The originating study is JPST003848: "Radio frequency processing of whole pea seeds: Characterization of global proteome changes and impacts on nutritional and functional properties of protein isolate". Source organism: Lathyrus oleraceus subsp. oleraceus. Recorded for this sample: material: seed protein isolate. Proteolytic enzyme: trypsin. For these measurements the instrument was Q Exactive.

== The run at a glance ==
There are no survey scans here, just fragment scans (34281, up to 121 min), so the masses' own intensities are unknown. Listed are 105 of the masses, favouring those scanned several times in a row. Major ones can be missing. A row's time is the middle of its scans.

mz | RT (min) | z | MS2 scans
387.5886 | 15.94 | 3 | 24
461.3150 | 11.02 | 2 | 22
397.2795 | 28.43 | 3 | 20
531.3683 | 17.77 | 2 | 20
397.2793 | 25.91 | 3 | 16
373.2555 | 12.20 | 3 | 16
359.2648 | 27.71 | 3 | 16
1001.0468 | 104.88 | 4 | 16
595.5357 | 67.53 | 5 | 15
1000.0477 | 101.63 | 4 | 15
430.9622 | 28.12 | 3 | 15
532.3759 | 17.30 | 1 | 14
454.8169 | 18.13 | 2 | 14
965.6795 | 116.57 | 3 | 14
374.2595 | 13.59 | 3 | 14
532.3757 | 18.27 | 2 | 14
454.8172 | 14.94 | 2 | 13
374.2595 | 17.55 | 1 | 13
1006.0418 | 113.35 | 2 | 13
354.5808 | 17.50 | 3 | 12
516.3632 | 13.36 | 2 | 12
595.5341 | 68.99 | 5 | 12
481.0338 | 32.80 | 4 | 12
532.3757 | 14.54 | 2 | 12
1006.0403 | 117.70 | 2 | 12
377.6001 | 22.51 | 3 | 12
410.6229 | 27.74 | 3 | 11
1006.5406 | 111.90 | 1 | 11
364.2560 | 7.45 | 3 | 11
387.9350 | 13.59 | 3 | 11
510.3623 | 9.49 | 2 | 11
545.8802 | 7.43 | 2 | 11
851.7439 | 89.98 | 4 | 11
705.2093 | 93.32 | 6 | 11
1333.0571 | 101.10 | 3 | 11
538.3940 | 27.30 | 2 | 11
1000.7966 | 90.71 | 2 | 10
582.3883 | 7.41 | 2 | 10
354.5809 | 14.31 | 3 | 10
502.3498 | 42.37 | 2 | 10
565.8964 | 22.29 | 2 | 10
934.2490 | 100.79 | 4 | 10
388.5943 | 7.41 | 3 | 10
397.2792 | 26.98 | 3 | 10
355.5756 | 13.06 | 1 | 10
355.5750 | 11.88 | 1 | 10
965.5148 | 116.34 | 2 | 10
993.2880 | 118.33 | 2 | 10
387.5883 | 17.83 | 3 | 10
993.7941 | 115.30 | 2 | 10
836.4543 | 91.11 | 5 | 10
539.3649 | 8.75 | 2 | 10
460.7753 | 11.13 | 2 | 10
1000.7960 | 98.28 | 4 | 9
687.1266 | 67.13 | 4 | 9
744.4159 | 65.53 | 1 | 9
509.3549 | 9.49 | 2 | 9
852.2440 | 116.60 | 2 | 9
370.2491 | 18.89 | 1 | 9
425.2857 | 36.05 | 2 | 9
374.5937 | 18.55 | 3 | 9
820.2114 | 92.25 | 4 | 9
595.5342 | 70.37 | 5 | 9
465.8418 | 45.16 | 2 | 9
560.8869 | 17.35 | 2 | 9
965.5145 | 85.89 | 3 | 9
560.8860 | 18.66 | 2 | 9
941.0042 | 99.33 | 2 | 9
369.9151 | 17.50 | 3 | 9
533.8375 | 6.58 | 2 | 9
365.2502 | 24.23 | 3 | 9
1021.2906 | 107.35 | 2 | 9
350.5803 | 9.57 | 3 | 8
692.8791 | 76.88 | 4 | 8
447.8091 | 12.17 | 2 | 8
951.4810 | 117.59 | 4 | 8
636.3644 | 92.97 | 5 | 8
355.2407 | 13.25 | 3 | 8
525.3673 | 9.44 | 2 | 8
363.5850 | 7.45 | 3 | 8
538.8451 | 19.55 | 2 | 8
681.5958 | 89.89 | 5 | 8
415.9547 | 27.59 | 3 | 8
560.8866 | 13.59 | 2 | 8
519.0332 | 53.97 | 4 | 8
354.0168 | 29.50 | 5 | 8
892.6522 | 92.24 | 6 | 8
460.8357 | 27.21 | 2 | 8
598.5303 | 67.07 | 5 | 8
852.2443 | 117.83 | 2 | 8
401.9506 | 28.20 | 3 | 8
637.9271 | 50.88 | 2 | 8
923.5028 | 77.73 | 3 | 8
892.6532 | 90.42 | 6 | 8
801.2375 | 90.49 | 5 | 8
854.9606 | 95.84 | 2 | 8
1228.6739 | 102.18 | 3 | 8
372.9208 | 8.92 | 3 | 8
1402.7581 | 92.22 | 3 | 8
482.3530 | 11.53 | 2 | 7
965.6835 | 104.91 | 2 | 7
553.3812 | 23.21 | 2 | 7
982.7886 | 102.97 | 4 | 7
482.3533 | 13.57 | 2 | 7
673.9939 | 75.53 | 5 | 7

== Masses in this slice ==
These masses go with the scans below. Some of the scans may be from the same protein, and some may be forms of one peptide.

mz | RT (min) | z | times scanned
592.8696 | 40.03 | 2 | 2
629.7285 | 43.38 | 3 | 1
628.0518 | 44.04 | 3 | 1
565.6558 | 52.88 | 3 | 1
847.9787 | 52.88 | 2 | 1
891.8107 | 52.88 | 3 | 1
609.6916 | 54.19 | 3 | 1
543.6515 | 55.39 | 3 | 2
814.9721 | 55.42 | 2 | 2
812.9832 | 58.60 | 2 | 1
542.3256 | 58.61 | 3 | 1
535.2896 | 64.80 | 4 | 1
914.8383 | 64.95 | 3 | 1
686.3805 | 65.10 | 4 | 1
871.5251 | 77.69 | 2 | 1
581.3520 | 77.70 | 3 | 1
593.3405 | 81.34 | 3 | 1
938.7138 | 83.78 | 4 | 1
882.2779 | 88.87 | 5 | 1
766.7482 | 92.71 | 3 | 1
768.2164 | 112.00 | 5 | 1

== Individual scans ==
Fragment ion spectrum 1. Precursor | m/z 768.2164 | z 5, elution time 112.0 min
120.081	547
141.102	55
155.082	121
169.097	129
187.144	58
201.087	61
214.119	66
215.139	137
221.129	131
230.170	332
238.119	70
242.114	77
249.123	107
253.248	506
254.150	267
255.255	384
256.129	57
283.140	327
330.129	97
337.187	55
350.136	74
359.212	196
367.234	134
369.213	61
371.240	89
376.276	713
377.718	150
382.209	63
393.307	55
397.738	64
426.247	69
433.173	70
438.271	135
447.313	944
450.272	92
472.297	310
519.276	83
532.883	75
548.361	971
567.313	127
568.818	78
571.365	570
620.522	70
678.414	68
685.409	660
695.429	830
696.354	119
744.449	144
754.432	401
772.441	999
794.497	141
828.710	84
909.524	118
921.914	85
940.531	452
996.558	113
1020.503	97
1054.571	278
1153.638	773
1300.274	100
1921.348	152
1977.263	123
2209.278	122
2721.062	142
Putative peptide: [+229.1629]-ELVNSPANVLTPGVLAEEASTIASTFSDVFTAK[+229.1629], probability 0.90
From: Leucine aminopeptidase 1 (KIW84_010593, A0A9D4YLM9)
Peak labels:
120.081	547	immonium F
141.102	55	int. PA-CO
155.082	121	int. PG
169.097	129	int. PA
187.144	58	int. LT-CO
201.087	61	int. AE
214.119	66	int. VN
215.139	137	int. LT
221.129	131	int. TF-CO
230.170	332	whole tag
238.119	70	int. SPA-H2O
242.114	77	n/a
249.123	107	int. TF
253.248	506	n/a
254.150	267	int. PGV
255.255	384	n/a
256.129	57	int. SPA
283.140	327	int. PAN
330.129	97	int. AEE
337.187	55	n/a
350.136	74	int. FSD
359.212	196	b1
367.234	134	int. PGVL
369.213	61	int. LTPG
371.240	89	n/a
376.276	713	y1
377.718	150	n/a
382.209	63	int. PANV
393.307	55	n/a
397.738	64	n/a
426.247	69	n/a
433.173	70	n/a
438.271	135	int. PGVLA
447.313	944	y2
450.272	92	n/a
472.297	310	b2
519.276	83	n/a
532.883	75	n/a
548.361	971	y3
567.313	127	int. PGVLAE
568.818	78	n/a
571.365	570	b3
620.522	70	n/a
678.414	68	n/a
685.409	660	b4
695.429	830	y4
696.354	119	n/a
744.449	144	a5
754.432	401	b5-H2O
772.441	999	b5
794.497	141	y5
828.710	84	n/a
909.524	118	y6
921.914	85	n/a
940.531	452	b7
996.558	113	y7
1020.503	97	n/a
1054.571	278	b8
1153.638	773	b9
1300.274	100	n/a
1921.348	152	n/a
1977.263	123	n/a
2209.278	122	n/a
2721.062	142	n/a

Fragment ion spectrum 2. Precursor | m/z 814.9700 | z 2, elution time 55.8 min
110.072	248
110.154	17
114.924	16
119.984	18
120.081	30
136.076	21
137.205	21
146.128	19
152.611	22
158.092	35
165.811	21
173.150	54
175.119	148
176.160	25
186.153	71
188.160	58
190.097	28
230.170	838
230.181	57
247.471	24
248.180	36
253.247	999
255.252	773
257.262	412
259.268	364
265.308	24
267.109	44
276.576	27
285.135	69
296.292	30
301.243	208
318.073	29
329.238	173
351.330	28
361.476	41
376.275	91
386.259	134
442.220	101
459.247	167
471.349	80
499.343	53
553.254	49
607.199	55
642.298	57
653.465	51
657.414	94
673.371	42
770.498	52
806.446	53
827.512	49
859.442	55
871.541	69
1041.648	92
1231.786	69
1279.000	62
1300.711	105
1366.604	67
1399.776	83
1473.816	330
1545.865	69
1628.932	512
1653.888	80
Putative peptide: [+229.1629]-VGLTGLTVAEHFR, probability 0.99
From: ATP synthase subunit beta (KIW84_065960, A0A9D4WEE2)
Peak labels:
110.072	248	immonium H
110.154	17	n/a
114.924	16	n/a
119.984	18	n/a
120.081	30	immonium F
136.076	21	n/a
137.205	21	n/a
146.128	19	n/a
152.611	22	n/a
158.092	35	y1-NH3
165.811	21	n/a
173.150	54	n/a
175.119	148	y1
176.160	25	n/a
186.153	71	n/a
188.160	58	n/a
190.097	28	n/a
230.170	838	whole tag
230.181	57	n/a
247.471	24	n/a
248.180	36	n/a
253.247	999	n/a
255.252	773	n/a
257.262	412	n/a
259.268	364	n/a
265.308	24	n/a
267.109	44	n/a
276.576	27	n/a
285.135	69	n/a
296.292	30	n/a
301.243	208	a1
318.073	29	n/a
329.238	173	b1
351.330	28	n/a
361.476	41	n/a
376.275	91	n/a
386.259	134	b2
442.220	101	y3-NH3
459.247	167	y3
471.349	80	a3
499.343	53	b3
553.254	49	n/a
607.199	55	n/a
642.298	57	y5-NH3
653.465	51	n/a
657.414	94	b5
673.371	42	n/a
770.498	52	b6
806.446	53	n/a
827.512	49	n/a
859.442	55	y7
871.541	69	b7
1041.648	92	b9
1231.786	69	n/a
1279.000	62	n/a
1300.711	105	y12
1366.604	67	n/a
1399.776	83	n/a
1473.816	330	n/a
1545.865	69	n/a
1628.932	512	parent
1653.888	80	n/a

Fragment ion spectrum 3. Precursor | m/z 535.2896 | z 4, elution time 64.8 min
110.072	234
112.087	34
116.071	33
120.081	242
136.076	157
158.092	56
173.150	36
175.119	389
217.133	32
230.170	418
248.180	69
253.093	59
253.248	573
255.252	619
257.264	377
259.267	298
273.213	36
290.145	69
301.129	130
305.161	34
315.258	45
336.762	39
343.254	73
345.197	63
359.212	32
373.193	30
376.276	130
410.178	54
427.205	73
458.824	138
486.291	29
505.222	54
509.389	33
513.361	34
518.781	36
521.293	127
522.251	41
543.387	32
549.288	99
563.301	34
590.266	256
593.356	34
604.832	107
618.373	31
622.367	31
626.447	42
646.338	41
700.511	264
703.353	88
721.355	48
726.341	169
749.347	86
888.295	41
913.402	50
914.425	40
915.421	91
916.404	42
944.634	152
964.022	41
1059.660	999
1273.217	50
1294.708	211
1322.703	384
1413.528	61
Putative peptide: [+229.1629]-LK[+229.1629]PFN[+0.9840]C[+45.9877]NLLYHDR, probability 0.85
From: Formate dehydrogenase, mitochondrial (KIW84_011478, A0A9D5BF11)
Peak labels:
110.072	234	immonium H
112.087	34	immonium R-NH3
116.071	33	n/a
120.081	242	immonium F
136.076	157	immonium Y
158.092	56	y1-NH3
173.150	36	n/a
175.119	389	y1
217.133	32	n/a
230.170	418	whole tag
248.180	69	n/a
253.093	59	int. HD
253.248	573	n/a
255.252	619	n/a
257.264	377	n/a
259.267	298	n/a
273.213	36	n/a
290.145	69	y2
301.129	130	int. YH
305.161	34	n/a
315.258	45	a1
336.762	39	n/a
343.254	73	b1
345.197	63	n/a
359.212	32	n/a
373.193	30	n/a
376.276	130	n/a
410.178	54	y3-NH3
427.205	73	y3
458.824	138	n/a
486.291	29	n/a
505.222	54	n/a
509.389	33	n/a
513.361	34	n/a
518.781	36	n/a
521.293	127	n/a
522.251	41	n/a
543.387	32	n/a
549.288	99	n/a
563.301	34	n/a
590.266	256	y4
593.356	34	n/a
604.832	107	b6++
618.373	31	n/a
622.367	31	n/a
626.447	42	n/a
646.338	41	n/a
700.511	264	b2
703.353	88	y5
721.355	48	n/a
726.341	169	n/a
749.347	86	n/a
888.295	41	n/a
913.402	50	n/a
914.425	40	n/a
915.421	91	n/a
916.404	42	n/a
944.634	152	b4
964.022	41	n/a
1059.660	999	b5
1273.217	50	n/a
1294.708	211	a7
1322.703	384	b7
1413.528	61	n/a

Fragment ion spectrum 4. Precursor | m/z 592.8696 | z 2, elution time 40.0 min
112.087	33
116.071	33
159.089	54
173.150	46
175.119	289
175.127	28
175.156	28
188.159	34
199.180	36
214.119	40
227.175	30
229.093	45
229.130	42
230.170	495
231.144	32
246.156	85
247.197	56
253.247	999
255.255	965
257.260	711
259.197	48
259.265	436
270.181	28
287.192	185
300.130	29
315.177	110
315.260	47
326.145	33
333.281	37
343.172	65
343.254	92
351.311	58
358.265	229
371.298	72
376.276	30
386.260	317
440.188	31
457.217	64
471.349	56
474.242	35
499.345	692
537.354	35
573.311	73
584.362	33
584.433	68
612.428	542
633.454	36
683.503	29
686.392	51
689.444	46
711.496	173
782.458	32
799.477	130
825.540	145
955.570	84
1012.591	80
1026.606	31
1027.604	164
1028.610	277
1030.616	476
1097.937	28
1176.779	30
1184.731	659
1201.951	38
Putative peptide: [+229.1629]-GVLIVNNAR, probability 0.99
From: Formate dehydrogenase, mitochondrial (KIW84_011478, A0A9D5BF11)
Peak labels:
112.087	33	immonium R-NH3
116.071	33	n/a
159.089	54	n/a
173.150	46	n/a
175.119	289	y1
175.127	28	n/a
175.156	28	n/a
188.159	34	n/a
199.180	36	n/a
214.119	40	n/a
227.175	30	n/a
229.093	45	n/a
229.130	42	y2-NH3
230.170	495	whole tag
231.144	32	n/a
246.156	85	y2
247.197	56	n/a
253.247	999	n/a
255.255	965	n/a
257.260	711	n/a
259.197	48	a1
259.265	436	n/a
270.181	28	n/a
287.192	185	b1
300.130	29	int. NNA
315.177	110	n/a
315.260	47	n/a
326.145	33	n/a
333.281	37	n/a
343.172	65	y3-NH3
343.254	92	n/a
351.311	58	n/a
358.265	229	a2
371.298	72	n/a
376.276	30	n/a
386.260	317	b2
440.188	31	n/a
457.217	64	y4-NH3
471.349	56	a3
474.242	35	y4
499.345	692	b3
537.354	35	n/a
573.311	73	y5
584.362	33	parent-NH3++
584.433	68	a4
612.428	542	b4
633.454	36	n/a
683.503	29	a5
686.392	51	y6
689.444	46	n/a
711.496	173	b5
782.458	32	y7-NH3
799.477	130	y7
825.540	145	b6
955.570	84	n/a
1012.591	80	n/a
1026.606	31	n/a
1027.604	164	n/a
1028.610	277	n/a
1030.616	476	n/a
1097.937	28	n/a
1176.779	30	n/a
1184.731	659	parent
1201.951	38	n/a

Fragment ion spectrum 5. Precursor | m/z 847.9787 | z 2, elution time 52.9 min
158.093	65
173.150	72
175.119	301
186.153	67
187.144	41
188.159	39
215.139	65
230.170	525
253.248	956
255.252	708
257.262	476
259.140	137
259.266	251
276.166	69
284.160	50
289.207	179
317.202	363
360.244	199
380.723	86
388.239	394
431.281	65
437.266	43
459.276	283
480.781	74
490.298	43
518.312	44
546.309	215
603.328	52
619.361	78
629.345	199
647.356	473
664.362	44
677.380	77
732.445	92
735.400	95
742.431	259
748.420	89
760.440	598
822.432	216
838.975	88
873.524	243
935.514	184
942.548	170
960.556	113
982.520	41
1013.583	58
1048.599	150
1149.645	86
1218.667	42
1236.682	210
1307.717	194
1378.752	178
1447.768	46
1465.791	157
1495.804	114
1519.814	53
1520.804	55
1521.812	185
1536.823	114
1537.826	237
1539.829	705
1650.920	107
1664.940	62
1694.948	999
Putative peptide: [+229.1629]-SAASTLISASSTITR, probability 0.99
From: Formate dehydrogenase, mitochondrial (KIW84_011478, A0A9D5BF11)
Peak labels:
158.093	65	y1-NH3
173.150	72	n/a
175.119	301	y1
186.153	67	n/a
187.144	41	int. TL-CO
188.159	39	n/a
215.139	65	int. TL
230.170	525	whole tag
253.248	956	n/a
255.252	708	n/a
257.262	476	n/a
259.140	137	y2-NH3
259.266	251	n/a
276.166	69	y2
284.160	50	n/a
289.207	179	a1
317.202	363	b1
360.244	199	a2
380.723	86	n/a
388.239	394	b2
431.281	65	a3
437.266	43	n/a
459.276	283	b3
480.781	74	n/a
490.298	43	y4
518.312	44	a4
546.309	215	b4
603.328	52	n/a
619.361	78	a5
629.345	199	b5-H2O
647.356	473	b5
664.362	44	y6
677.380	77	n/a
732.445	92	a6
735.400	95	y7
742.431	259	b6-H2O
748.420	89	n/a
760.440	598	b6
822.432	216	y8
838.975	88	parent-H2O++
873.524	243	b7
935.514	184	y9
942.548	170	b8-H2O
960.556	113	b8
982.520	41	n/a
1013.583	58	b9-H2O
1048.599	150	y10
1149.645	86	y11
1218.667	42	y12-H2O
1236.682	210	y12
1307.717	194	y13
1378.752	178	y14
1447.768	46	n/a
1465.791	157	n/a
1495.804	114	n/a
1519.814	53	n/a
1520.804	55	n/a
1521.812	185	n/a
1536.823	114	n/a
1537.826	237	n/a
1539.829	705	n/a
1650.920	107	n/a
1664.940	62	n/a
1694.948	999	parent

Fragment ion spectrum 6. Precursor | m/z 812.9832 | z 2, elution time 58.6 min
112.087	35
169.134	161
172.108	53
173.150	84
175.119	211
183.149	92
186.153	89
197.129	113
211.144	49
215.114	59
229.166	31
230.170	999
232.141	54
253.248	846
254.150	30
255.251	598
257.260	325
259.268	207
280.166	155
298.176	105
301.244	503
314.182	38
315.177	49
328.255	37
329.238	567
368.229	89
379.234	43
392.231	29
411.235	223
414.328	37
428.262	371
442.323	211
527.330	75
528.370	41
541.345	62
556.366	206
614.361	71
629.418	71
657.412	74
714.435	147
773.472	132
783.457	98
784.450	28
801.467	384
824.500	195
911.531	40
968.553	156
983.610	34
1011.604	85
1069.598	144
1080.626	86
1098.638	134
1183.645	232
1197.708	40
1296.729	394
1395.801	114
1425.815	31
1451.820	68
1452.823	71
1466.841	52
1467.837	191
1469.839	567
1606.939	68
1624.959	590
Putative peptide: [+229.1629]-VLNTGSPISVPVGR, probability 0.99
From: ATP synthase subunit beta (KIW84_065960, A0A9D4WEE2)
Peak labels:
112.087	35	immonium R-NH3
169.134	161	int. VP-CO
172.108	53	n/a
173.150	84	n/a
175.119	211	y1
183.149	92	int. PI-CO
186.153	89	n/a
197.129	113	int. VP
211.144	49	int. PI
215.114	59	y2-NH3
229.166	31	n/a
230.170	999	whole tag
232.141	54	y2
253.248	846	n/a
254.150	30	int. PVG
255.251	598	n/a
257.260	325	n/a
259.268	207	n/a
280.166	155	int. SPI-H2O
298.176	105	int. SPI
301.244	503	a1
314.182	38	y3-NH3
315.177	49	n/a
328.255	37	n/a
329.238	567	b1
368.229	89	n/a
379.234	43	n/a
392.231	29	n/a
411.235	223	y4-NH3
414.328	37	a2
428.262	371	y4
442.323	211	b2
527.330	75	y5
528.370	41	a3
541.345	62	n/a
556.366	206	b3
614.361	71	y6
629.418	71	a4
657.412	74	b4
714.435	147	b5
773.472	132	a6
783.457	98	b6-H2O
784.450	28	n/a
801.467	384	b6
824.500	195	y8
911.531	40	y9
968.553	156	y10
983.610	34	a8
1011.604	85	b8
1069.598	144	y11
1080.626	86	b9-H2O
1098.638	134	b9
1183.645	232	y12
1197.708	40	b10
1296.729	394	y13
1395.801	114	n/a
1425.815	31	n/a
1451.820	68	n/a
1452.823	71	n/a
1466.841	52	n/a
1467.837	191	n/a
1469.839	567	n/a
1606.939	68	n/a
1624.959	590	parent

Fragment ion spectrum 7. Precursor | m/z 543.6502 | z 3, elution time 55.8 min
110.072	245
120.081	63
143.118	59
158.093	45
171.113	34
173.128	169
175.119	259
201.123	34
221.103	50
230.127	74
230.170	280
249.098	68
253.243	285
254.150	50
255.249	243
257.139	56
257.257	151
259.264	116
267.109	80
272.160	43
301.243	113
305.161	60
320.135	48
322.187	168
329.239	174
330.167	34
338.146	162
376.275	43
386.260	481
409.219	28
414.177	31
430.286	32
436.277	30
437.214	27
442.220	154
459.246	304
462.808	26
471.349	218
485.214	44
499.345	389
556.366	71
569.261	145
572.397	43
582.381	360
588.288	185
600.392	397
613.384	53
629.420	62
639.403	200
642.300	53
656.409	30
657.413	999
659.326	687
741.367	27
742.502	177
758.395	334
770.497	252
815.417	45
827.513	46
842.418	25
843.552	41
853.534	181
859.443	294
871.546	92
Same neutral mass as scan 2, in a different charge state and at about the same time. Shared peaks include scan 2's b2, b3, b5, b6, b7, y1, y3 and y7.
Putative peptide: [+229.1629]-VGLTGLTVAEHFR, probability 0.99
From: ATP synthase subunit beta (KIW84_065960, A0A9D4WEE2)
Peak labels:
110.072	245	immonium H
120.081	63	immonium F
143.118	59	int. GL-CO
158.093	45	y1-NH3
171.113	34	int. GL
173.128	169	int. TV-CO
175.119	259	y1
201.123	34	int. TV
221.103	50	n/a
230.127	74	y3++
230.170	280	whole tag
249.098	68	int. EH-H2O
253.243	285	n/a
254.150	50	int. GLT-H2O
255.249	243	n/a
257.139	56	n/a
257.257	151	n/a
259.264	116	n/a
267.109	80	int. EH
272.160	43	int. GLT
301.243	113	a1
305.161	60	y2-NH3
320.135	48	int. AEH-H2O
322.187	168	y2
329.239	174	b1
330.167	34	y5++
338.146	162	int. AEH
376.275	43	n/a
386.260	481	b2
409.219	28	n/a
414.177	31	int. EHF
430.286	32	n/a
436.277	30	n/a
437.214	27	int. VAEH
442.220	154	y3-NH3
459.246	304	y3
462.808	26	n/a
471.349	218	a3
485.214	44	int. AEHF
499.345	389	b3
556.366	71	n/a
569.261	145	n/a
572.397	43	a4
582.381	360	b4-H2O
588.288	185	y4
600.392	397	b4
613.384	53	n/a
629.420	62	a5
639.403	200	b5-H2O
642.300	53	y5-NH3
656.409	30	n/a
657.413	999	b5
659.326	687	y5
741.367	27	y6-NH3
742.502	177	a6
758.395	334	y6
770.497	252	b6
815.417	45	n/a
827.513	46	n/a
842.418	25	y7-NH3
843.552	41	a7
853.534	181	b7-H2O
859.443	294	y7
871.546	92	b7

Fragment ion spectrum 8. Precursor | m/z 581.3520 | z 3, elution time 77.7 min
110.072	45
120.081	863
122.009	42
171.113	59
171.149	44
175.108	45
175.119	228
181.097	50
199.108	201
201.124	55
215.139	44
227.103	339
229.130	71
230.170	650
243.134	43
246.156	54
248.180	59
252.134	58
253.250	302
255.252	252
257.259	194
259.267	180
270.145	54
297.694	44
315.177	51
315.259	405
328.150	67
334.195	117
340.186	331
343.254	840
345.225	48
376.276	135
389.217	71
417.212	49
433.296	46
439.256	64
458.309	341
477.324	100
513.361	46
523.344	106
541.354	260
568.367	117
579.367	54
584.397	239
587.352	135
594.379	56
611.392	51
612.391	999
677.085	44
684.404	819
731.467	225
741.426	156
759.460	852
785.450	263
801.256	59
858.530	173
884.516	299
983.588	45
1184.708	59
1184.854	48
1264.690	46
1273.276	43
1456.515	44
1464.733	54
Putative peptide: [+229.1629]-IPTAFVVTPELVAR, probability 0.99
From: Eukaryotic translation initiation factor 3 subunit C (KIW84_041346, A0A9D5AR12)
Peak labels:
110.072	45	n/a
120.081	863	immonium F
122.009	42	n/a
171.113	59	int. VA
171.149	44	n/a
175.108	45	n/a
175.119	228	y1
181.097	50	int. PT-H2O
199.108	201	int. PT
201.124	55	int. VT
215.139	44	int. EL-CO
227.103	339	int. PE
229.130	71	y2-NH3
230.170	650	whole tag
243.134	43	int. EL
246.156	54	y2
248.180	59	n/a
252.134	58	int. PTA-H2O
253.250	302	n/a
255.252	252	n/a
257.259	194	n/a
259.267	180	n/a
270.145	54	int. PTA
297.694	44	n/a
315.177	51	n/a
315.259	405	a1
328.150	67	int. TPE
334.195	117	y6-NH3++
340.186	331	int. PEL
343.254	840	b1
345.225	48	y3
376.276	135	n/a
389.217	71	n/a
417.212	49	int. PTAF
433.296	46	n/a
439.256	64	int. PELV
458.309	341	y4
477.324	100	n/a
513.361	46	a3
523.344	106	b3-H2O
541.354	260	b3
568.367	117	n/a
579.367	54	n/a
584.397	239	a4
587.352	135	y5
594.379	56	b4-H2O
611.392	51	n/a
612.391	999	b4
677.085	44	n/a
684.404	819	y6
731.467	225	a5
741.426	156	n/a
759.460	852	b5
785.450	263	y7
801.256	59	n/a
858.530	173	b6
884.516	299	y8
983.588	45	y9
1184.708	59	n/a
1184.854	48	n/a
1264.690	46	n/a
1273.276	43	n/a
1456.515	44	n/a
1464.733	54	n/a

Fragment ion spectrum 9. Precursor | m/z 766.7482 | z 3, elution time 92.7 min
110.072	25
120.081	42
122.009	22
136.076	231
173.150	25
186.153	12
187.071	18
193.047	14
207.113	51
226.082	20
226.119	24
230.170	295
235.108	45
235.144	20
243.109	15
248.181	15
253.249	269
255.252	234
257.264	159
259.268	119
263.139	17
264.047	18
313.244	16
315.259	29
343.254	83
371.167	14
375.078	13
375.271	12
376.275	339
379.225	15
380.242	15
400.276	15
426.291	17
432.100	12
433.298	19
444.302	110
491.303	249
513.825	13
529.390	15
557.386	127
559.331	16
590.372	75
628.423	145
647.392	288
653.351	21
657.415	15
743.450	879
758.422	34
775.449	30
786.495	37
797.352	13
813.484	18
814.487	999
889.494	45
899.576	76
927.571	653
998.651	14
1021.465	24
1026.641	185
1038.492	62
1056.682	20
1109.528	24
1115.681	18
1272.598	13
Putative peptide: [+229.1629]-LTLADALVYAC[+45.9877]NQGVDK[+229.1629], probability 0.90
From: Leucine aminopeptidase 1 (KIW84_010593, A0A9D4YLM9)
Peak labels:
110.072	25	n/a
120.081	42	n/a
122.009	22	n/a
136.076	231	immonium Y
173.150	25	n/a
186.153	12	n/a
187.071	18	int. AD
193.047	14	n/a
207.113	51	int. YA-CO
226.082	20	n/a
226.119	24	n/a
230.170	295	whole tag
235.108	45	int. YA
235.144	20	int. VY-CO
243.109	15	int. NQ
248.181	15	n/a
253.249	269	n/a
255.252	234	n/a
257.264	159	n/a
259.268	119	n/a
263.139	17	int. VY
264.047	18	int. C[+45.9877]N
313.244	16	n/a
315.259	29	a1
343.254	83	b1
371.167	14	n/a
375.078	13	n/a
375.271	12	n/a
376.275	339	y1
379.225	15	y5-H2O++
380.242	15	n/a
400.276	15	n/a
426.291	17	b2-H2O
432.100	12	n/a
433.298	19	n/a
444.302	110	b2
491.303	249	y2
513.825	13	n/a
529.390	15	a3
557.386	127	b3
559.331	16	n/a
590.372	75	y3
628.423	145	b4
647.392	288	y4
653.351	21	n/a
657.415	15	n/a
743.450	879	b5
758.422	34	y5-NH3
775.449	30	y5
786.495	37	a6
797.352	13	n/a
813.484	18	n/a
814.487	999	b6
889.494	45	y6
899.576	76	a7
927.571	653	b7
998.651	14	a8
1021.465	24	y7-NH3
1026.641	185	b8
1038.492	62	y7
1056.682	20	n/a
1109.528	24	y8
1115.681	18	n/a
1272.598	13	y9

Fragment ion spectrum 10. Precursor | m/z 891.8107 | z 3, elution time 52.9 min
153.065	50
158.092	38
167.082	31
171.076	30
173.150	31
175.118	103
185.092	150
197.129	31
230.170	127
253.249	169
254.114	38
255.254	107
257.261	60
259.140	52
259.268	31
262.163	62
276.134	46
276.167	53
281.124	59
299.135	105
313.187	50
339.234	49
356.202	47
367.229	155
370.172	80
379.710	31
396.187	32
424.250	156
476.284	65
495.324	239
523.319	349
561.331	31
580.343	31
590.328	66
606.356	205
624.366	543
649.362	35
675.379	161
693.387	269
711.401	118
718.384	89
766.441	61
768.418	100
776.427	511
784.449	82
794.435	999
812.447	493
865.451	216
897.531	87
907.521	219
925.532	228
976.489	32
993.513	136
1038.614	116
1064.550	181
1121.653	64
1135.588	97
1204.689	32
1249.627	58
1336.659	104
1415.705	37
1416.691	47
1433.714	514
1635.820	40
Putative peptide: [+229.1629]-HGVTSTILTTPSNAAQFQNSITR, probability 0.99
From: Glycosyltransferase (A0A1U9W136)
Peak labels:
153.065	50	n/a
158.092	38	y1-NH3
167.082	31	int. PS-H2O
171.076	30	n/a
173.150	31	n/a
175.118	103	y1
185.092	150	int. PS
197.129	31	n/a
230.170	127	whole tag
253.249	169	n/a
254.114	38	n/a
255.254	107	n/a
257.261	60	n/a
259.140	52	y2-NH3
259.268	31	n/a
262.163	62	b3++
276.134	46	int. QF
276.167	53	y2
281.124	59	int. PSN-H2O
299.135	105	int. PSN
313.187	50	n/a
339.234	49	a1
356.202	47	b5++
367.229	155	b1
370.172	80	int. PSNA
379.710	31	n/a
396.187	32	n/a
424.250	156	b2
476.284	65	y4
495.324	239	a3
523.319	349	b3
561.331	31	b9-H2O++
580.343	31	n/a
590.328	66	y5
606.356	205	b4-H2O
624.366	543	b4
649.362	35	n/a
675.379	161	n/a
693.387	269	b5-H2O
711.401	118	b5
718.384	89	y6
766.441	61	n/a
768.418	100	n/a
776.427	511	n/a
784.449	82	a6
794.435	999	b6-H2O
812.447	493	b6
865.451	216	y7
897.531	87	a7
907.521	219	b7-H2O
925.532	228	b7
976.489	32	y8-NH3
993.513	136	y8
1038.614	116	b8
1064.550	181	y9
1121.653	64	b9-H2O
1135.588	97	y10
1204.689	32	n/a
1249.627	58	y11
1336.659	104	y12
1415.705	37	y13-H2O
1416.691	47	y13-NH3
1433.714	514	y13
1635.820	40	y15

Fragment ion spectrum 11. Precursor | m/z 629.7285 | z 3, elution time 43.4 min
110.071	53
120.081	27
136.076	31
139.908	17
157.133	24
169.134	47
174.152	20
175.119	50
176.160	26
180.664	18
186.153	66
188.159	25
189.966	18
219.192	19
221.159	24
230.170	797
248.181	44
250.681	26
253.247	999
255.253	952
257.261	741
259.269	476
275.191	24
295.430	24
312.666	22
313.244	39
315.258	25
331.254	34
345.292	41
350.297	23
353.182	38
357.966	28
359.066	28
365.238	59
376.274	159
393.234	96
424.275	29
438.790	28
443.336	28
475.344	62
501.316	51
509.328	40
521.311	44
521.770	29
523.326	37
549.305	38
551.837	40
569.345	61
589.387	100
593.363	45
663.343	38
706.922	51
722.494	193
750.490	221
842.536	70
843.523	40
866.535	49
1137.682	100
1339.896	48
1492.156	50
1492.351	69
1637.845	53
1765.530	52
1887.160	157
Putative peptide: [+229.1629]-YK[+229.1629]PPTGPVNVK[+229.1629], probability 0.99
From: Leucine aminopeptidase 1 (KIW84_010593, A0A9D4YLM9)
Peak labels:
110.071	53	n/a
120.081	27	n/a
136.076	31	immonium Y
139.908	17	n/a
157.133	24	n/a
169.134	47	n/a
174.152	20	n/a
175.119	50	n/a
176.160	26	n/a
180.664	18	n/a
186.153	66	n/a
188.159	25	n/a
189.966	18	n/a
219.192	19	n/a
221.159	24	n/a
230.170	797	whole tag
248.181	44	n/a
250.681	26	n/a
253.247	999	n/a
255.253	952	n/a
257.261	741	n/a
259.269	476	n/a
275.191	24	n/a
295.430	24	n/a
312.666	22	n/a
313.244	39	n/a
315.258	25	n/a
331.254	34	n/a
345.292	41	n/a
350.297	23	n/a
353.182	38	n/a
357.966	28	n/a
359.066	28	n/a
365.238	59	a1
376.274	159	y1
393.234	96	b1
424.275	29	b3++
438.790	28	n/a
443.336	28	n/a
475.344	62	y2
501.316	51	n/a
509.328	40	n/a
521.311	44	n/a
521.770	29	n/a
523.326	37	b5++
549.305	38	n/a
551.837	40	b6++
569.345	61	y9++
589.387	100	y3
593.363	45	n/a
663.343	38	n/a
706.922	51	b9++
722.494	193	a2
750.490	221	b2
842.536	70	y6
843.523	40	n/a
866.535	49	n/a
1137.682	100	y9
1339.896	48	n/a
1492.156	50	n/a
1492.351	69	n/a
1637.845	53	n/a
1765.530	52	n/a
1887.160	157	parent

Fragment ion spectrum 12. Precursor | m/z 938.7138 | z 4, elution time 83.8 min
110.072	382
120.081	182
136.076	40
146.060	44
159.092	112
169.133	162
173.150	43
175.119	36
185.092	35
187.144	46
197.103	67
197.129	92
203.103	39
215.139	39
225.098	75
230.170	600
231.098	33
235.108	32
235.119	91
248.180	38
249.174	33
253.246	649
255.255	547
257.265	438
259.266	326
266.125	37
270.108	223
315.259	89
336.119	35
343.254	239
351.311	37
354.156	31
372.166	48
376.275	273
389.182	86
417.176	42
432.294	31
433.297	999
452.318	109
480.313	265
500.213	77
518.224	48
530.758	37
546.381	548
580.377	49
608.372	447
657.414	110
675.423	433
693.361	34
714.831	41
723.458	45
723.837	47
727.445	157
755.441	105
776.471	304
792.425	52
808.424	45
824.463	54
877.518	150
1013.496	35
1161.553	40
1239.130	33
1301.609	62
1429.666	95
Putative peptide: unidentified

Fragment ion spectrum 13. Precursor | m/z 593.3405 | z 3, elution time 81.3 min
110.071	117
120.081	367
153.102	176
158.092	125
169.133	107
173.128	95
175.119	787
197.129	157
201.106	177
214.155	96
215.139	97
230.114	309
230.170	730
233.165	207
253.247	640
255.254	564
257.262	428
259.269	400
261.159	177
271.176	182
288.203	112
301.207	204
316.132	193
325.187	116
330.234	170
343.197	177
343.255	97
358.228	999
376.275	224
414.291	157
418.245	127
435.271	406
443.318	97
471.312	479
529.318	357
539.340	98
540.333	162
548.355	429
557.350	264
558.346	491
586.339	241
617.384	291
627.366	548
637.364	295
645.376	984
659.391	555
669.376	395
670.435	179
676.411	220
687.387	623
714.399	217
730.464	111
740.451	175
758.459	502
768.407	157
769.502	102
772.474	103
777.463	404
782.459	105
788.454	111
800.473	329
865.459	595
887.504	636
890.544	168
Putative peptide: [+229.1629]-ALDGTLIPMSLVYR, probability 0.99
From: Prolyl endopeptidase (KIW84_066336, A0A9D5ABH3)
Peak labels:
110.071	117	n/a
120.081	367	n/a
153.102	176	n/a
158.092	125	y1-NH3
169.133	107	n/a
173.128	95	n/a
175.119	787	y1
197.129	157	n/a
201.106	177	n/a
214.155	96	n/a
215.139	97	n/a
230.114	309	n/a
230.170	730	whole tag
233.165	207	n/a
253.247	640	n/a
255.254	564	n/a
257.262	428	n/a
259.269	400	n/a
261.159	177	n/a
271.176	182	n/a
288.203	112	n/a
301.207	204	b1
316.132	193	int. PMS
325.187	116	n/a
330.234	170	n/a
343.197	177	n/a
343.255	97	n/a
358.228	999	n/a
376.275	224	n/a
414.291	157	b2
418.245	127	n/a
435.271	406	n/a
443.318	97	n/a
471.312	479	n/a
529.318	357	b3
539.340	98	n/a
540.333	162	n/a
548.355	429	n/a
557.350	264	n/a
558.346	491	n/a
586.339	241	b4
617.384	291	n/a
627.366	548	n/a
637.364	295	y5
645.376	984	n/a
659.391	555	a5
669.376	395	b5-H2O
670.435	179	n/a
676.411	220	n/a
687.387	623	b5
714.399	217	n/a
730.464	111	n/a
740.451	175	n/a
758.459	502	n/a
768.407	157	y6
769.502	102	n/a
772.474	103	a6
777.463	404	n/a
782.459	105	b6-H2O
788.454	111	n/a
800.473	329	b6
865.459	595	y7
887.504	636	n/a
890.544	168	n/a
Probable second peptide in the scan: [+229.1629]-QISSLELTQIFLR (3+), giving y2 288.203, y3 435.271, b2 471.312, y4 548.355, b3 558.346, b4 645.376, y5 676.411, b5 758.459, y6 777.463, b6 887.504, y7 890.544

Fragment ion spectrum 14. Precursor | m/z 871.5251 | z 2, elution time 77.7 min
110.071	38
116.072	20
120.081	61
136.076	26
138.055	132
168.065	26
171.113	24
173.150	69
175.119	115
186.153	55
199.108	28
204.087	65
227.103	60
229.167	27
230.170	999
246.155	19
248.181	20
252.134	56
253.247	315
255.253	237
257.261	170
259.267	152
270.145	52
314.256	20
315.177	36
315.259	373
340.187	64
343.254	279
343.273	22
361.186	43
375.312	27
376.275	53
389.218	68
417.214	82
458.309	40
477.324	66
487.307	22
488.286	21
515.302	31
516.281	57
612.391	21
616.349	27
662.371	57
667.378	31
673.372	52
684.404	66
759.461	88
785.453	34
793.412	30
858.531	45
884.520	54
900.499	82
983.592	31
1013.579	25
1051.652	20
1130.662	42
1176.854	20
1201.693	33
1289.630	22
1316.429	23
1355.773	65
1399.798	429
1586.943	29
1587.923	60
Same neutral mass as scan 8, in a different charge state and at about the same time. Shared peaks include that scan's b6, y1, y2, y4, y6, y7, y8 and y9.
Putative peptide: [+229.1629]-IPTAFVVTPELVAR, probability 0.99
From: Eukaryotic translation initiation factor 3 subunit C (KIW84_041346, A0A9D5AR12)
Peak labels:
110.071	38	n/a
116.072	20	n/a
120.081	61	immonium F
136.076	26	n/a
138.055	132	n/a
168.065	26	n/a
171.113	24	n/a
173.150	69	n/a
175.119	115	y1
186.153	55	n/a
199.108	28	n/a
204.087	65	n/a
227.103	60	n/a
229.167	27	n/a
230.170	999	whole tag
246.155	19	y2
248.181	20	n/a
252.134	56	int. PTA-H2O
253.247	315	n/a
255.253	237	n/a
257.261	170	n/a
259.267	152	n/a
270.145	52	int. PTA
314.256	20	n/a
315.177	36	n/a
315.259	373	a1
340.187	64	int. PEL
343.254	279	b1
343.273	22	n/a
361.186	43	n/a
375.312	27	n/a
376.275	53	n/a
389.218	68	n/a
417.214	82	int. PTAF
458.309	40	y4
477.324	66	n/a
487.307	22	n/a
488.286	21	n/a
515.302	31	n/a
516.281	57	int. PTAFV
612.391	21	b4
616.349	27	n/a
662.371	57	n/a
667.378	31	y6-NH3
673.372	52	n/a
684.404	66	y6
759.461	88	b5
785.453	34	y7
793.412	30	n/a
858.531	45	b6
884.520	54	y8
900.499	82	n/a
983.592	31	y9
1013.579	25	n/a
1051.652	20	n/a
1130.662	42	y10
1176.854	20	n/a
1201.693	33	y11
1289.630	22	n/a
1316.429	23	n/a
1355.773	65	n/a
1399.798	429	y13
1586.943	29	n/a
1587.923	60	n/a

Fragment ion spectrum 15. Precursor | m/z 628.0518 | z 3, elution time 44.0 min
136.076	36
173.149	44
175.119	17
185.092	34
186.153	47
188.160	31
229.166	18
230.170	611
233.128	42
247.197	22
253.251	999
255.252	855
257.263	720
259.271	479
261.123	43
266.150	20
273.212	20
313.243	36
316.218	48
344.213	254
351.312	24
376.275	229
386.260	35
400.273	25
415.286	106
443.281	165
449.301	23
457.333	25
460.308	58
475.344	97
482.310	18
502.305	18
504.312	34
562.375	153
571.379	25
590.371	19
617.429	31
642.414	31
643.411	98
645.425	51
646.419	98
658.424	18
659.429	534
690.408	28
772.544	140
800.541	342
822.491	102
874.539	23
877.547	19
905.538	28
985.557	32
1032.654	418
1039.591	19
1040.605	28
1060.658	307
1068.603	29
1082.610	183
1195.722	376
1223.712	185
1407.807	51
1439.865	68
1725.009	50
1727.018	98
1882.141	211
Putative peptide: [+229.1629]-NVK[+229.1629]PYYPSVK[+229.1629], probability 0.99
From: glucan endo-1,3-beta-D-glucosidase (KIW84_074120, A0A9D4VQH9)
Peak labels:
136.076	36	immonium Y
173.149	44	n/a
175.119	17	n/a
185.092	34	n/a
186.153	47	n/a
188.160	31	n/a
229.166	18	n/a
230.170	611	whole tag
233.128	42	n/a
247.197	22	n/a
253.251	999	n/a
255.252	855	n/a
257.263	720	n/a
259.271	479	n/a
261.123	43	n/a
266.150	20	n/a
273.212	20	n/a
313.243	36	n/a
316.218	48	a1
344.213	254	b1
351.312	24	n/a
376.275	229	y1
386.260	35	n/a
400.273	25	n/a
415.286	106	a2
443.281	165	b2
449.301	23	b4++
457.333	25	y2-H2O
460.308	58	n/a
475.344	97	y2
482.310	18	n/a
502.305	18	n/a
504.312	34	n/a
562.375	153	y3
571.379	25	n/a
590.371	19	n/a
617.429	31	n/a
642.414	31	n/a
643.411	98	n/a
645.425	51	n/a
646.419	98	n/a
658.424	18	n/a
659.429	534	y4
690.408	28	n/a
772.544	140	a3
800.541	342	b3
822.491	102	y5
874.539	23	n/a
877.547	19	n/a
905.538	28	n/a
985.557	32	y6
1032.654	418	a5
1039.591	19	n/a
1040.605	28	n/a
1060.658	307	b5
1068.603	29	n/a
1082.610	183	y7
1195.722	376	a6
1223.712	185	b6
1407.807	51	b8
1439.865	68	y8
1725.009	50	n/a
1727.018	98	n/a
1882.141	211	parent

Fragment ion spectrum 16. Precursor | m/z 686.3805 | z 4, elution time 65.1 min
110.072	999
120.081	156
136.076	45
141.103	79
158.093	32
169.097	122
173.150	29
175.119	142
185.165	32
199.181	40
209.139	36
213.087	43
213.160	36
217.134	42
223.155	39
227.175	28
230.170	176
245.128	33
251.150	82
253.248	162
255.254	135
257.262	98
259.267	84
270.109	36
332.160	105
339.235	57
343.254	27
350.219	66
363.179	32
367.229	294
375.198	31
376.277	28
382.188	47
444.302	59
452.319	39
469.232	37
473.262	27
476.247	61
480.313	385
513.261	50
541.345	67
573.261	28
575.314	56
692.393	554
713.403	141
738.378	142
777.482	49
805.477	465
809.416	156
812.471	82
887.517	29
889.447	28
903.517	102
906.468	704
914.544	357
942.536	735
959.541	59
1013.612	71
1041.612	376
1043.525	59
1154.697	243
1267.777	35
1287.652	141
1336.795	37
Putative peptide: [+229.1629]-HIPDLHVLISTPFHPAYVTAER, probability 0.99
From: Formate dehydrogenase, mitochondrial (KIW84_011478, A0A9D5BF11)
Peak labels:
110.072	999	immonium H
120.081	156	immonium F
136.076	45	immonium Y
141.103	79	int. PA-CO
158.093	32	y1-NH3
169.097	122	int. PA
173.150	29	n/a
175.119	142	y1
185.165	32	int. VL-CO
199.181	40	int. LI-CO
209.139	36	n/a
213.087	43	int. PD
213.160	36	int. VL
217.134	42	int. PF-CO
223.155	39	int. LH-CO
227.175	28	int. LI
230.170	176	whole tag
245.128	33	int. PF
251.150	82	int. LH
253.248	162	n/a
255.254	135	n/a
257.262	98	n/a
259.267	84	n/a
270.109	36	n/a
332.160	105	int. PAY
339.235	57	a1
343.254	27	n/a
350.219	66	int. LHV
363.179	32	n/a
367.229	294	b1
375.198	31	y3
376.277	28	n/a
382.188	47	int. PFH
444.302	59	n/a
452.319	39	a2
469.232	37	n/a
473.262	27	n/a
476.247	61	y4
480.313	385	b2
513.261	50	y9-H2O++
541.345	67	n/a
573.261	28	n/a
575.314	56	y5
692.393	554	b4
713.403	141	n/a
738.378	142	y6
777.482	49	a5
805.477	465	b5
809.416	156	y7
812.471	82	n/a
887.517	29	n/a
889.447	28	y8-NH3
903.517	102	n/a
906.468	704	y8
914.544	357	a6
942.536	735	b6
959.541	59	n/a
1013.612	71	a7
1041.612	376	b7
1043.525	59	y9
1154.697	243	b8
1267.777	35	b9
1287.652	141	y11
1336.795	37	b10-H2O

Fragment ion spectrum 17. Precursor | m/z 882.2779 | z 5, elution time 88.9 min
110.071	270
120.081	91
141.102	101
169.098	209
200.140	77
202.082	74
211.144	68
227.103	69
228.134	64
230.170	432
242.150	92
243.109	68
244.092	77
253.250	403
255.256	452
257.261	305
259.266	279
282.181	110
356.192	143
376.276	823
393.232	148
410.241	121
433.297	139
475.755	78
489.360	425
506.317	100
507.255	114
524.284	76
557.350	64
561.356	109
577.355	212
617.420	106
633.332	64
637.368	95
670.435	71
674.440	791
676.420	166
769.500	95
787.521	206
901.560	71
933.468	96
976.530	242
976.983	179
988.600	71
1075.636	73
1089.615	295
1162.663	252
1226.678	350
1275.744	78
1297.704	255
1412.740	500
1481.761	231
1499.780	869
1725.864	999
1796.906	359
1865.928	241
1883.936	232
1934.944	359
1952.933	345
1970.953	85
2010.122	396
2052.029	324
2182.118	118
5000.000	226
Putative peptide: [+229.1629]-YIAVGNEIHADSPEASSVLPALQNIQNAISSSNLGQIK[+229.1629], probability 0.99
From: glucan endo-1,3-beta-D-glucosidase (KIW84_074120, A0A9D4VQH9)
Peak labels:
110.071	270	immonium H
120.081	91	n/a
141.102	101	int. PA-CO
169.098	209	int. PA
200.140	77	int. NI-CO
202.082	74	int. SN
211.144	68	int. LP
227.103	69	int. PE
228.134	64	int. NI
230.170	432	whole tag
242.150	92	int. LQ
243.109	68	int. QN
244.092	77	int. NE
253.250	403	n/a
255.256	452	n/a
257.261	305	n/a
259.266	279	n/a
282.181	110	int. LPA
356.192	143	int. LQN
376.276	823	y1
393.232	148	b1
410.241	121	int. PALQ
433.297	139	n/a
475.755	78	n/a
489.360	425	y2
506.317	100	b2
507.255	114	n/a
524.284	76	int. PALQN
557.350	64	n/a
561.356	109	n/a
577.355	212	b3
617.420	106	y3
633.332	64	n/a
637.368	95	int. PALQNI
670.435	71	n/a
674.440	791	y4
676.420	166	b4
769.500	95	n/a
787.521	206	y5
901.560	71	y6
933.468	96	b16-H2O++
976.530	242	b7
976.983	179	b17-H2O++
988.600	71	y7
1075.636	73	y8
1089.615	295	b8
1162.663	252	y9
1226.678	350	b9
1275.744	78	y10
1297.704	255	b10
1412.740	500	b11
1481.761	231	b12-H2O
1499.780	869	b12
1725.864	999	b14
1796.906	359	b15
1865.928	241	b16-H2O
1883.936	232	b16
1934.944	359	n/a
1952.933	345	b17-H2O
1970.953	85	b17
2010.122	396	n/a
2052.029	324	b18-H2O
2182.118	118	n/a
5000.000	226	n/a

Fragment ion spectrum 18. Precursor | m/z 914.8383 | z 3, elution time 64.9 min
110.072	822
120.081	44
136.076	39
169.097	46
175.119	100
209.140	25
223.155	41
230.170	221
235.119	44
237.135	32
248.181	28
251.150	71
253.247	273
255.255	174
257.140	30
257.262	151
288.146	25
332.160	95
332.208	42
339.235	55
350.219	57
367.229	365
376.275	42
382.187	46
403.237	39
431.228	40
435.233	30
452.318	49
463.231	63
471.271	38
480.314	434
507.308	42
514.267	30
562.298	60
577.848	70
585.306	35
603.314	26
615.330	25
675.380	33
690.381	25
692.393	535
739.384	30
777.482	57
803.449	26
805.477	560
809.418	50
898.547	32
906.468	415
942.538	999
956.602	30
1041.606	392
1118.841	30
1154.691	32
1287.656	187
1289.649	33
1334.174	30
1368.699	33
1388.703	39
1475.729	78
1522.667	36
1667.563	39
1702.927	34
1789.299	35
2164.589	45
The same neutral mass as scan 16, at another charge and at about the same time. Shared peaks include scan 16's b5, b6, b7, b8, y1, y7, y8 and y11.
Putative peptide: [+229.1629]-HIPDLHVLISTPFHPAYVTAER, probability 0.99
From: Formate dehydrogenase, mitochondrial (KIW84_011478, A0A9D5BF11)
Peak labels:
110.072	822	immonium H
120.081	44	immonium F
136.076	39	immonium Y
169.097	46	int. PA
175.119	100	y1
209.140	25	int. HV-CO
223.155	41	int. LH-CO
230.170	221	whole tag
235.119	44	int. HP
237.135	32	int. HV
248.181	28	n/a
251.150	71	int. LH
253.247	273	n/a
255.255	174	n/a
257.140	30	n/a
257.262	151	n/a
288.146	25	n/a
332.160	95	int. PAY
332.208	42	n/a
339.235	55	a1
350.219	57	int. LHV
367.229	365	b1
376.275	42	n/a
382.187	46	int. PFH
403.237	39	n/a
431.228	40	int. PAYV
435.233	30	n/a
452.318	49	a2
463.231	63	int. PDLH
471.271	38	n/a
480.314	434	b2
507.308	42	n/a
514.267	30	n/a
562.298	60	int. PDLHV
577.848	70	b8++
585.306	35	n/a
603.314	26	int. PAYVTA
615.330	25	n/a
675.380	33	int. PDLHVL
690.381	25	n/a
692.393	535	b4
739.384	30	n/a
777.482	57	a5
803.449	26	n/a
805.477	560	b5
809.418	50	y7
898.547	32	n/a
906.468	415	y8
942.538	999	b6
956.602	30	n/a
1041.606	392	b7
1118.841	30	n/a
1154.691	32	b8
1287.656	187	y11
1289.649	33	n/a
1334.174	30	n/a
1368.699	33	n/a
1388.703	39	y12
1475.729	78	y13
1522.667	36	n/a
1667.563	39	n/a
1702.927	34	n/a
1789.299	35	n/a
2164.589	45	n/a

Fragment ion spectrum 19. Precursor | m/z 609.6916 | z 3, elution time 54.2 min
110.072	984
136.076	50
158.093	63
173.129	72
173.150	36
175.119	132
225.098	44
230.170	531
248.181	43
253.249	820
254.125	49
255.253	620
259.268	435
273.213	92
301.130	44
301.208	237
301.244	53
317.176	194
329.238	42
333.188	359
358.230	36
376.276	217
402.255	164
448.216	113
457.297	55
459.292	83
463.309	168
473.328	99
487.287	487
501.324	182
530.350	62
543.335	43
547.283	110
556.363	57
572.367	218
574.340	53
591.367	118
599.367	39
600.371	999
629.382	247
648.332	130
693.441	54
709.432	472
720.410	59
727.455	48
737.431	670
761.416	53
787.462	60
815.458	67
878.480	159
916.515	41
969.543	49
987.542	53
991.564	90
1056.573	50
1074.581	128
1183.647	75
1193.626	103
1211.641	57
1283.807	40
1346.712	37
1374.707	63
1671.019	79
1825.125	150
Putative peptide: [+229.1629]-AWLHVLGTEQSK[+229.1629], probability 0.99
From: Prolyl endopeptidase (KIW84_066336, A0A9D5ABH3)
Peak labels:
110.072	984	immonium H
136.076	50	n/a
158.093	63	n/a
173.129	72	n/a
173.150	36	n/a
175.119	132	n/a
225.098	44	n/a
230.170	531	whole tag
248.181	43	n/a
253.249	820	n/a
254.125	49	n/a
255.253	620	n/a
259.268	435	n/a
273.213	92	a1
301.130	44	n/a
301.208	237	b1
301.244	53	n/a
317.176	194	n/a
329.238	42	n/a
333.188	359	n/a
358.230	36	n/a
376.276	217	y1
402.255	164	n/a
448.216	113	n/a
457.297	55	n/a
459.292	83	a2
463.309	168	y2
473.328	99	n/a
487.287	487	b2
501.324	182	n/a
530.350	62	n/a
543.335	43	n/a
547.283	110	n/a
556.363	57	n/a
572.367	218	n/a
574.340	53	y3-NH3
591.367	118	y3
599.367	39	n/a
600.371	999	b3
629.382	247	n/a
648.332	130	n/a
693.441	54	n/a
709.432	472	a4
720.410	59	y4
727.455	48	n/a
737.431	670	b4
761.416	53	n/a
787.462	60	n/a
815.458	67	n/a
878.480	159	y6
916.515	41	n/a
969.543	49	n/a
987.542	53	n/a
991.564	90	y7
1056.573	50	n/a
1074.581	128	n/a
1183.647	75	n/a
1193.626	103	n/a
1211.641	57	n/a
1283.807	40	n/a
1346.712	37	n/a
1374.707	63	n/a
1671.019	79	n/a
1825.125	150	n/a

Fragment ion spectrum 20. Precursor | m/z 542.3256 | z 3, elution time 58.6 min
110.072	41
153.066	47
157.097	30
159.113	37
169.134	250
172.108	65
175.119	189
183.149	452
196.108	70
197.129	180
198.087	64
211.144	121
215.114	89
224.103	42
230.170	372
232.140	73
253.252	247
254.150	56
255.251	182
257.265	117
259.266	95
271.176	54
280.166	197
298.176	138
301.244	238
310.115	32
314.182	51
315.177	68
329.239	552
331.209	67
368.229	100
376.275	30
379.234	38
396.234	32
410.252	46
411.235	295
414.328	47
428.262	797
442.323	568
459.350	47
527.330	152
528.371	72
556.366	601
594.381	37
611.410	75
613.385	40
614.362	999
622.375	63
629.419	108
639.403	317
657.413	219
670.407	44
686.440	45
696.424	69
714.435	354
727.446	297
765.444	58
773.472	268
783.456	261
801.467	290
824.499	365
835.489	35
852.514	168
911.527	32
Same neutral mass as scan 6, at another charge and at about the same time. The peaks in common include that scan's b6, y1, y2, y4, y5, y6, y8 and y9.
Putative peptide: [+229.1629]-VLNTGSPISVPVGR, probability 0.99
From: ATP synthase subunit beta (KIW84_065960, A0A9D4WEE2)
Peak labels:
110.072	41	n/a
153.066	47	n/a
157.097	30	int. VG
159.113	37	n/a
169.134	250	int. VP-CO
172.108	65	n/a
175.119	189	y1
183.149	452	int. PI-CO
196.108	70	n/a
197.129	180	int. VP
198.087	64	n/a
211.144	121	int. PI
215.114	89	y2-NH3
224.103	42	n/a
230.170	372	whole tag
232.140	73	y2
253.252	247	n/a
254.150	56	int. PVG
255.251	182	n/a
257.265	117	n/a
259.266	95	n/a
271.176	54	n/a
280.166	197	int. SPI-H2O
298.176	138	int. SPI
301.244	238	a1
310.115	32	n/a
314.182	51	y3-NH3
315.177	68	n/a
329.239	552	b1
331.209	67	y3
368.229	100	n/a
376.275	30	n/a
379.234	38	n/a
396.234	32	n/a
410.252	46	y4-H2O
411.235	295	y4-NH3
414.328	47	a2
428.262	797	y4
442.323	568	b2
459.350	47	n/a
527.330	152	y5
528.371	72	a3
556.366	601	b3
594.381	37	n/a
611.410	75	n/a
613.385	40	n/a
614.362	999	y6
622.375	63	n/a
629.419	108	a4
639.403	317	b4-H2O
657.413	219	b4
670.407	44	n/a
686.440	45	a5
696.424	69	b5-H2O
714.435	354	b5
727.446	297	y7
765.444	58	n/a
773.472	268	a6
783.456	261	b6-H2O
801.467	290	b6
824.499	365	y8
835.489	35	n/a
852.514	168	n/a
911.527	32	y9

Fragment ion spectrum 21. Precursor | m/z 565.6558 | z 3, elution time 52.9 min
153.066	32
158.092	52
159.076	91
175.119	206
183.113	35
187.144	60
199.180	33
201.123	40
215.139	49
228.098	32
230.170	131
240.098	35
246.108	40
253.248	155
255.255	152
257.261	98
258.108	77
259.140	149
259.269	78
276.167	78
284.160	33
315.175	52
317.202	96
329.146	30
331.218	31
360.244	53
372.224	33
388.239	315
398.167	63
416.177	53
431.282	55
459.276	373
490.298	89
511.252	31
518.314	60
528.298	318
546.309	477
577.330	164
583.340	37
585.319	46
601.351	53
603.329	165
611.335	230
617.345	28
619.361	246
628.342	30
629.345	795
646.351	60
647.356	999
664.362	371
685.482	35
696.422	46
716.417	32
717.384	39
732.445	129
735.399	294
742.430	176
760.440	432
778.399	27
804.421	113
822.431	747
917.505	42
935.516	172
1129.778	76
Same neutral mass as scan 5, at another charge and at about the same time. The peaks in common include scan 5's b6, y1, y2, y4, y6, y7, y8 and y9.
Putative peptide: [+229.1629]-SAASTLISASSTITR, probability 0.99
From: Formate dehydrogenase, mitochondrial (KIW84_011478, A0A9D5BF11)
Peak labels:
153.066	32	n/a
158.092	52	y1-NH3
159.076	91	int. AS
175.119	206	y1
183.113	35	int. IS-H2O
187.144	60	int. TL-CO
199.180	33	n/a
201.123	40	int. IS
215.139	49	int. TL
228.098	32	int. SAS-H2O
230.170	131	whole tag
240.098	35	n/a
246.108	40	int. SAS
253.248	155	n/a
255.255	152	n/a
257.261	98	n/a
258.108	77	n/a
259.140	149	y2-NH3
259.269	78	n/a
276.167	78	y2
284.160	33	n/a
315.175	52	n/a
317.202	96	b1
329.146	30	n/a
331.218	31	n/a
360.244	53	a2
372.224	33	y3-NH3
388.239	315	b2
398.167	63	n/a
416.177	53	n/a
431.282	55	a3
459.276	373	b3
490.298	89	y4
511.252	31	n/a
518.314	60	a4
528.298	318	b4-H2O
546.309	477	b4
577.330	164	y5
583.340	37	n/a
585.319	46	n/a
601.351	53	n/a
603.329	165	n/a
611.335	230	n/a
617.345	28	n/a
619.361	246	a5
628.342	30	n/a
629.345	795	b5-H2O
646.351	60	y6-H2O
647.356	999	b5
664.362	371	y6
685.482	35	n/a
696.422	46	n/a
716.417	32	n/a
717.384	39	y7-H2O
732.445	129	a6
735.399	294	y7
742.430	176	b6-H2O
760.440	432	b6
778.399	27	n/a
804.421	113	y8-H2O
822.431	747	y8
917.505	42	y9-H2O
935.516	172	y9
1129.778	76	n/a

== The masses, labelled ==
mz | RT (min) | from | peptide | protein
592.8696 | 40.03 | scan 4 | [+229.1629]-GVLIVNNAR | Formate dehydrogenase, mitochondrial (A0A9D5BF11)
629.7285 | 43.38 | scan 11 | [+229.1629]-YK[+229.1629]PPTGPVNVK[+229.1629] | Leucine aminopeptidase 1 (A0A9D4YLM9)
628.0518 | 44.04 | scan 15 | [+229.1629]-NVK[+229.1629]PYYPSVK[+229.1629] | glucan endo-1,3-beta-D-glucosidase (A0A9D4VQH9)
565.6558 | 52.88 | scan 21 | [+229.1629]-SAASTLISASSTITR | Formate dehydrogenase, mitochondrial (A0A9D5BF11)
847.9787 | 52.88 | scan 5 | [+229.1629]-SAASTLISASSTITR | Formate dehydrogenase, mitochondrial (A0A9D5BF11)
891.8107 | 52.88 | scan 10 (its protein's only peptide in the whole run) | [+229.1629]-HGVTSTILTTPSNAAQFQNSITR | Glycosyltransferase (A0A1U9W136) (rests on one peptide)
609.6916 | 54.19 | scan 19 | [+229.1629]-AWLHVLGTEQSK[+229.1629] | Prolyl endopeptidase (A0A9D5ABH3)
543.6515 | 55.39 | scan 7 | [+229.1629]-VGLTGLTVAEHFR | ATP synthase subunit beta (A0A9D4WEE2)
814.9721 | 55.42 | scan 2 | [+229.1629]-VGLTGLTVAEHFR | ATP synthase subunit beta (A0A9D4WEE2)
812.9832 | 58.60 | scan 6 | [+229.1629]-VLNTGSPISVPVGR | ATP synthase subunit beta (A0A9D4WEE2)
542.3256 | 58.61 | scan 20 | [+229.1629]-VLNTGSPISVPVGR | ATP synthase subunit beta (A0A9D4WEE2)
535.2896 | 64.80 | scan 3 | [+229.1629]-LK[+229.1629]PFN[+0.9840]C[+45.9877]NLLYHDR | Formate dehydrogenase, mitochondrial (A0A9D5BF11)
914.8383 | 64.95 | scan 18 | [+229.1629]-HIPDLHVLISTPFHPAYVTAER | Formate dehydrogenase, mitochondrial (A0A9D5BF11)
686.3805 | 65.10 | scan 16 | [+229.1629]-HIPDLHVLISTPFHPAYVTAER | Formate dehydrogenase, mitochondrial (A0A9D5BF11)
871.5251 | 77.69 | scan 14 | [+229.1629]-IPTAFVVTPELVAR | Eukaryotic translation initiation factor 3 subunit C (A0A9D5AR12)
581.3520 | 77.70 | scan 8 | [+229.1629]-IPTAFVVTPELVAR | Eukaryotic translation initiation factor 3 subunit C (A0A9D5AR12)
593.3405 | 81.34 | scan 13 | [+229.1629]-ALDGTLIPMSLVYR | Prolyl endopeptidase (A0A9D5ABH3)
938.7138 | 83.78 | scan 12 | unknown | -
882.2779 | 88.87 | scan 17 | [+229.1629]-YIAVGNEIHADSPEASSVLPALQNIQNAISSSNLGQIK[+229.1629] | glucan endo-1,3-beta-D-glucosidase (A0A9D4VQH9)
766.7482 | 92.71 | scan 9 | [+229.1629]-LTLADALVYAC[+45.9877]NQGVDK[+229.1629] | Leucine aminopeptidase 1 (A0A9D4YLM9)
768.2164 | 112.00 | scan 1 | [+229.1629]-ELVNSPANVLTPGVLAEEASTIASTFSDVFTAK[+229.1629] | Leucine aminopeptidase 1 (A0A9D4YLM9)

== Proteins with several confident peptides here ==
- Scans 1, 9 and 11: 3 peptides of Leucine aminopeptidase 1 (KIW84_010593, A0A9D4YLM9). These scans cover residues 259-291, 324-334 and 430-446 of its 571 residues.
- Scans 2, 6, 7 and 20: 2 peptides of ATP synthase subunit beta (KIW84_065960, A0A9D4WEE2). These scans cover residues 164-177 and 323-335 of its 573 residues.
- Scans 3, 4, 5, 16, 18 and 21: 4 peptides of Formate dehydrogenase, mitochondrial (KIW84_011478, A0A9D5BF11). These scans cover residues 5-19, 84-105, 208-220 and 274-282 of its 376 residues.
- Scans 13 and 19: 2 peptides of Prolyl endopeptidase (KIW84_066336, A0A9D5ABH3). These scans cover residues 272-283 and 503-516 of its 775 residues.
- Scans 15 and 17: 2 peptides of glucan endo-1,3-beta-D-glucosidase (KIW84_074120, A0A9D4VQH9). These scans cover residues 99-108 and 111-148 of its 331 residues.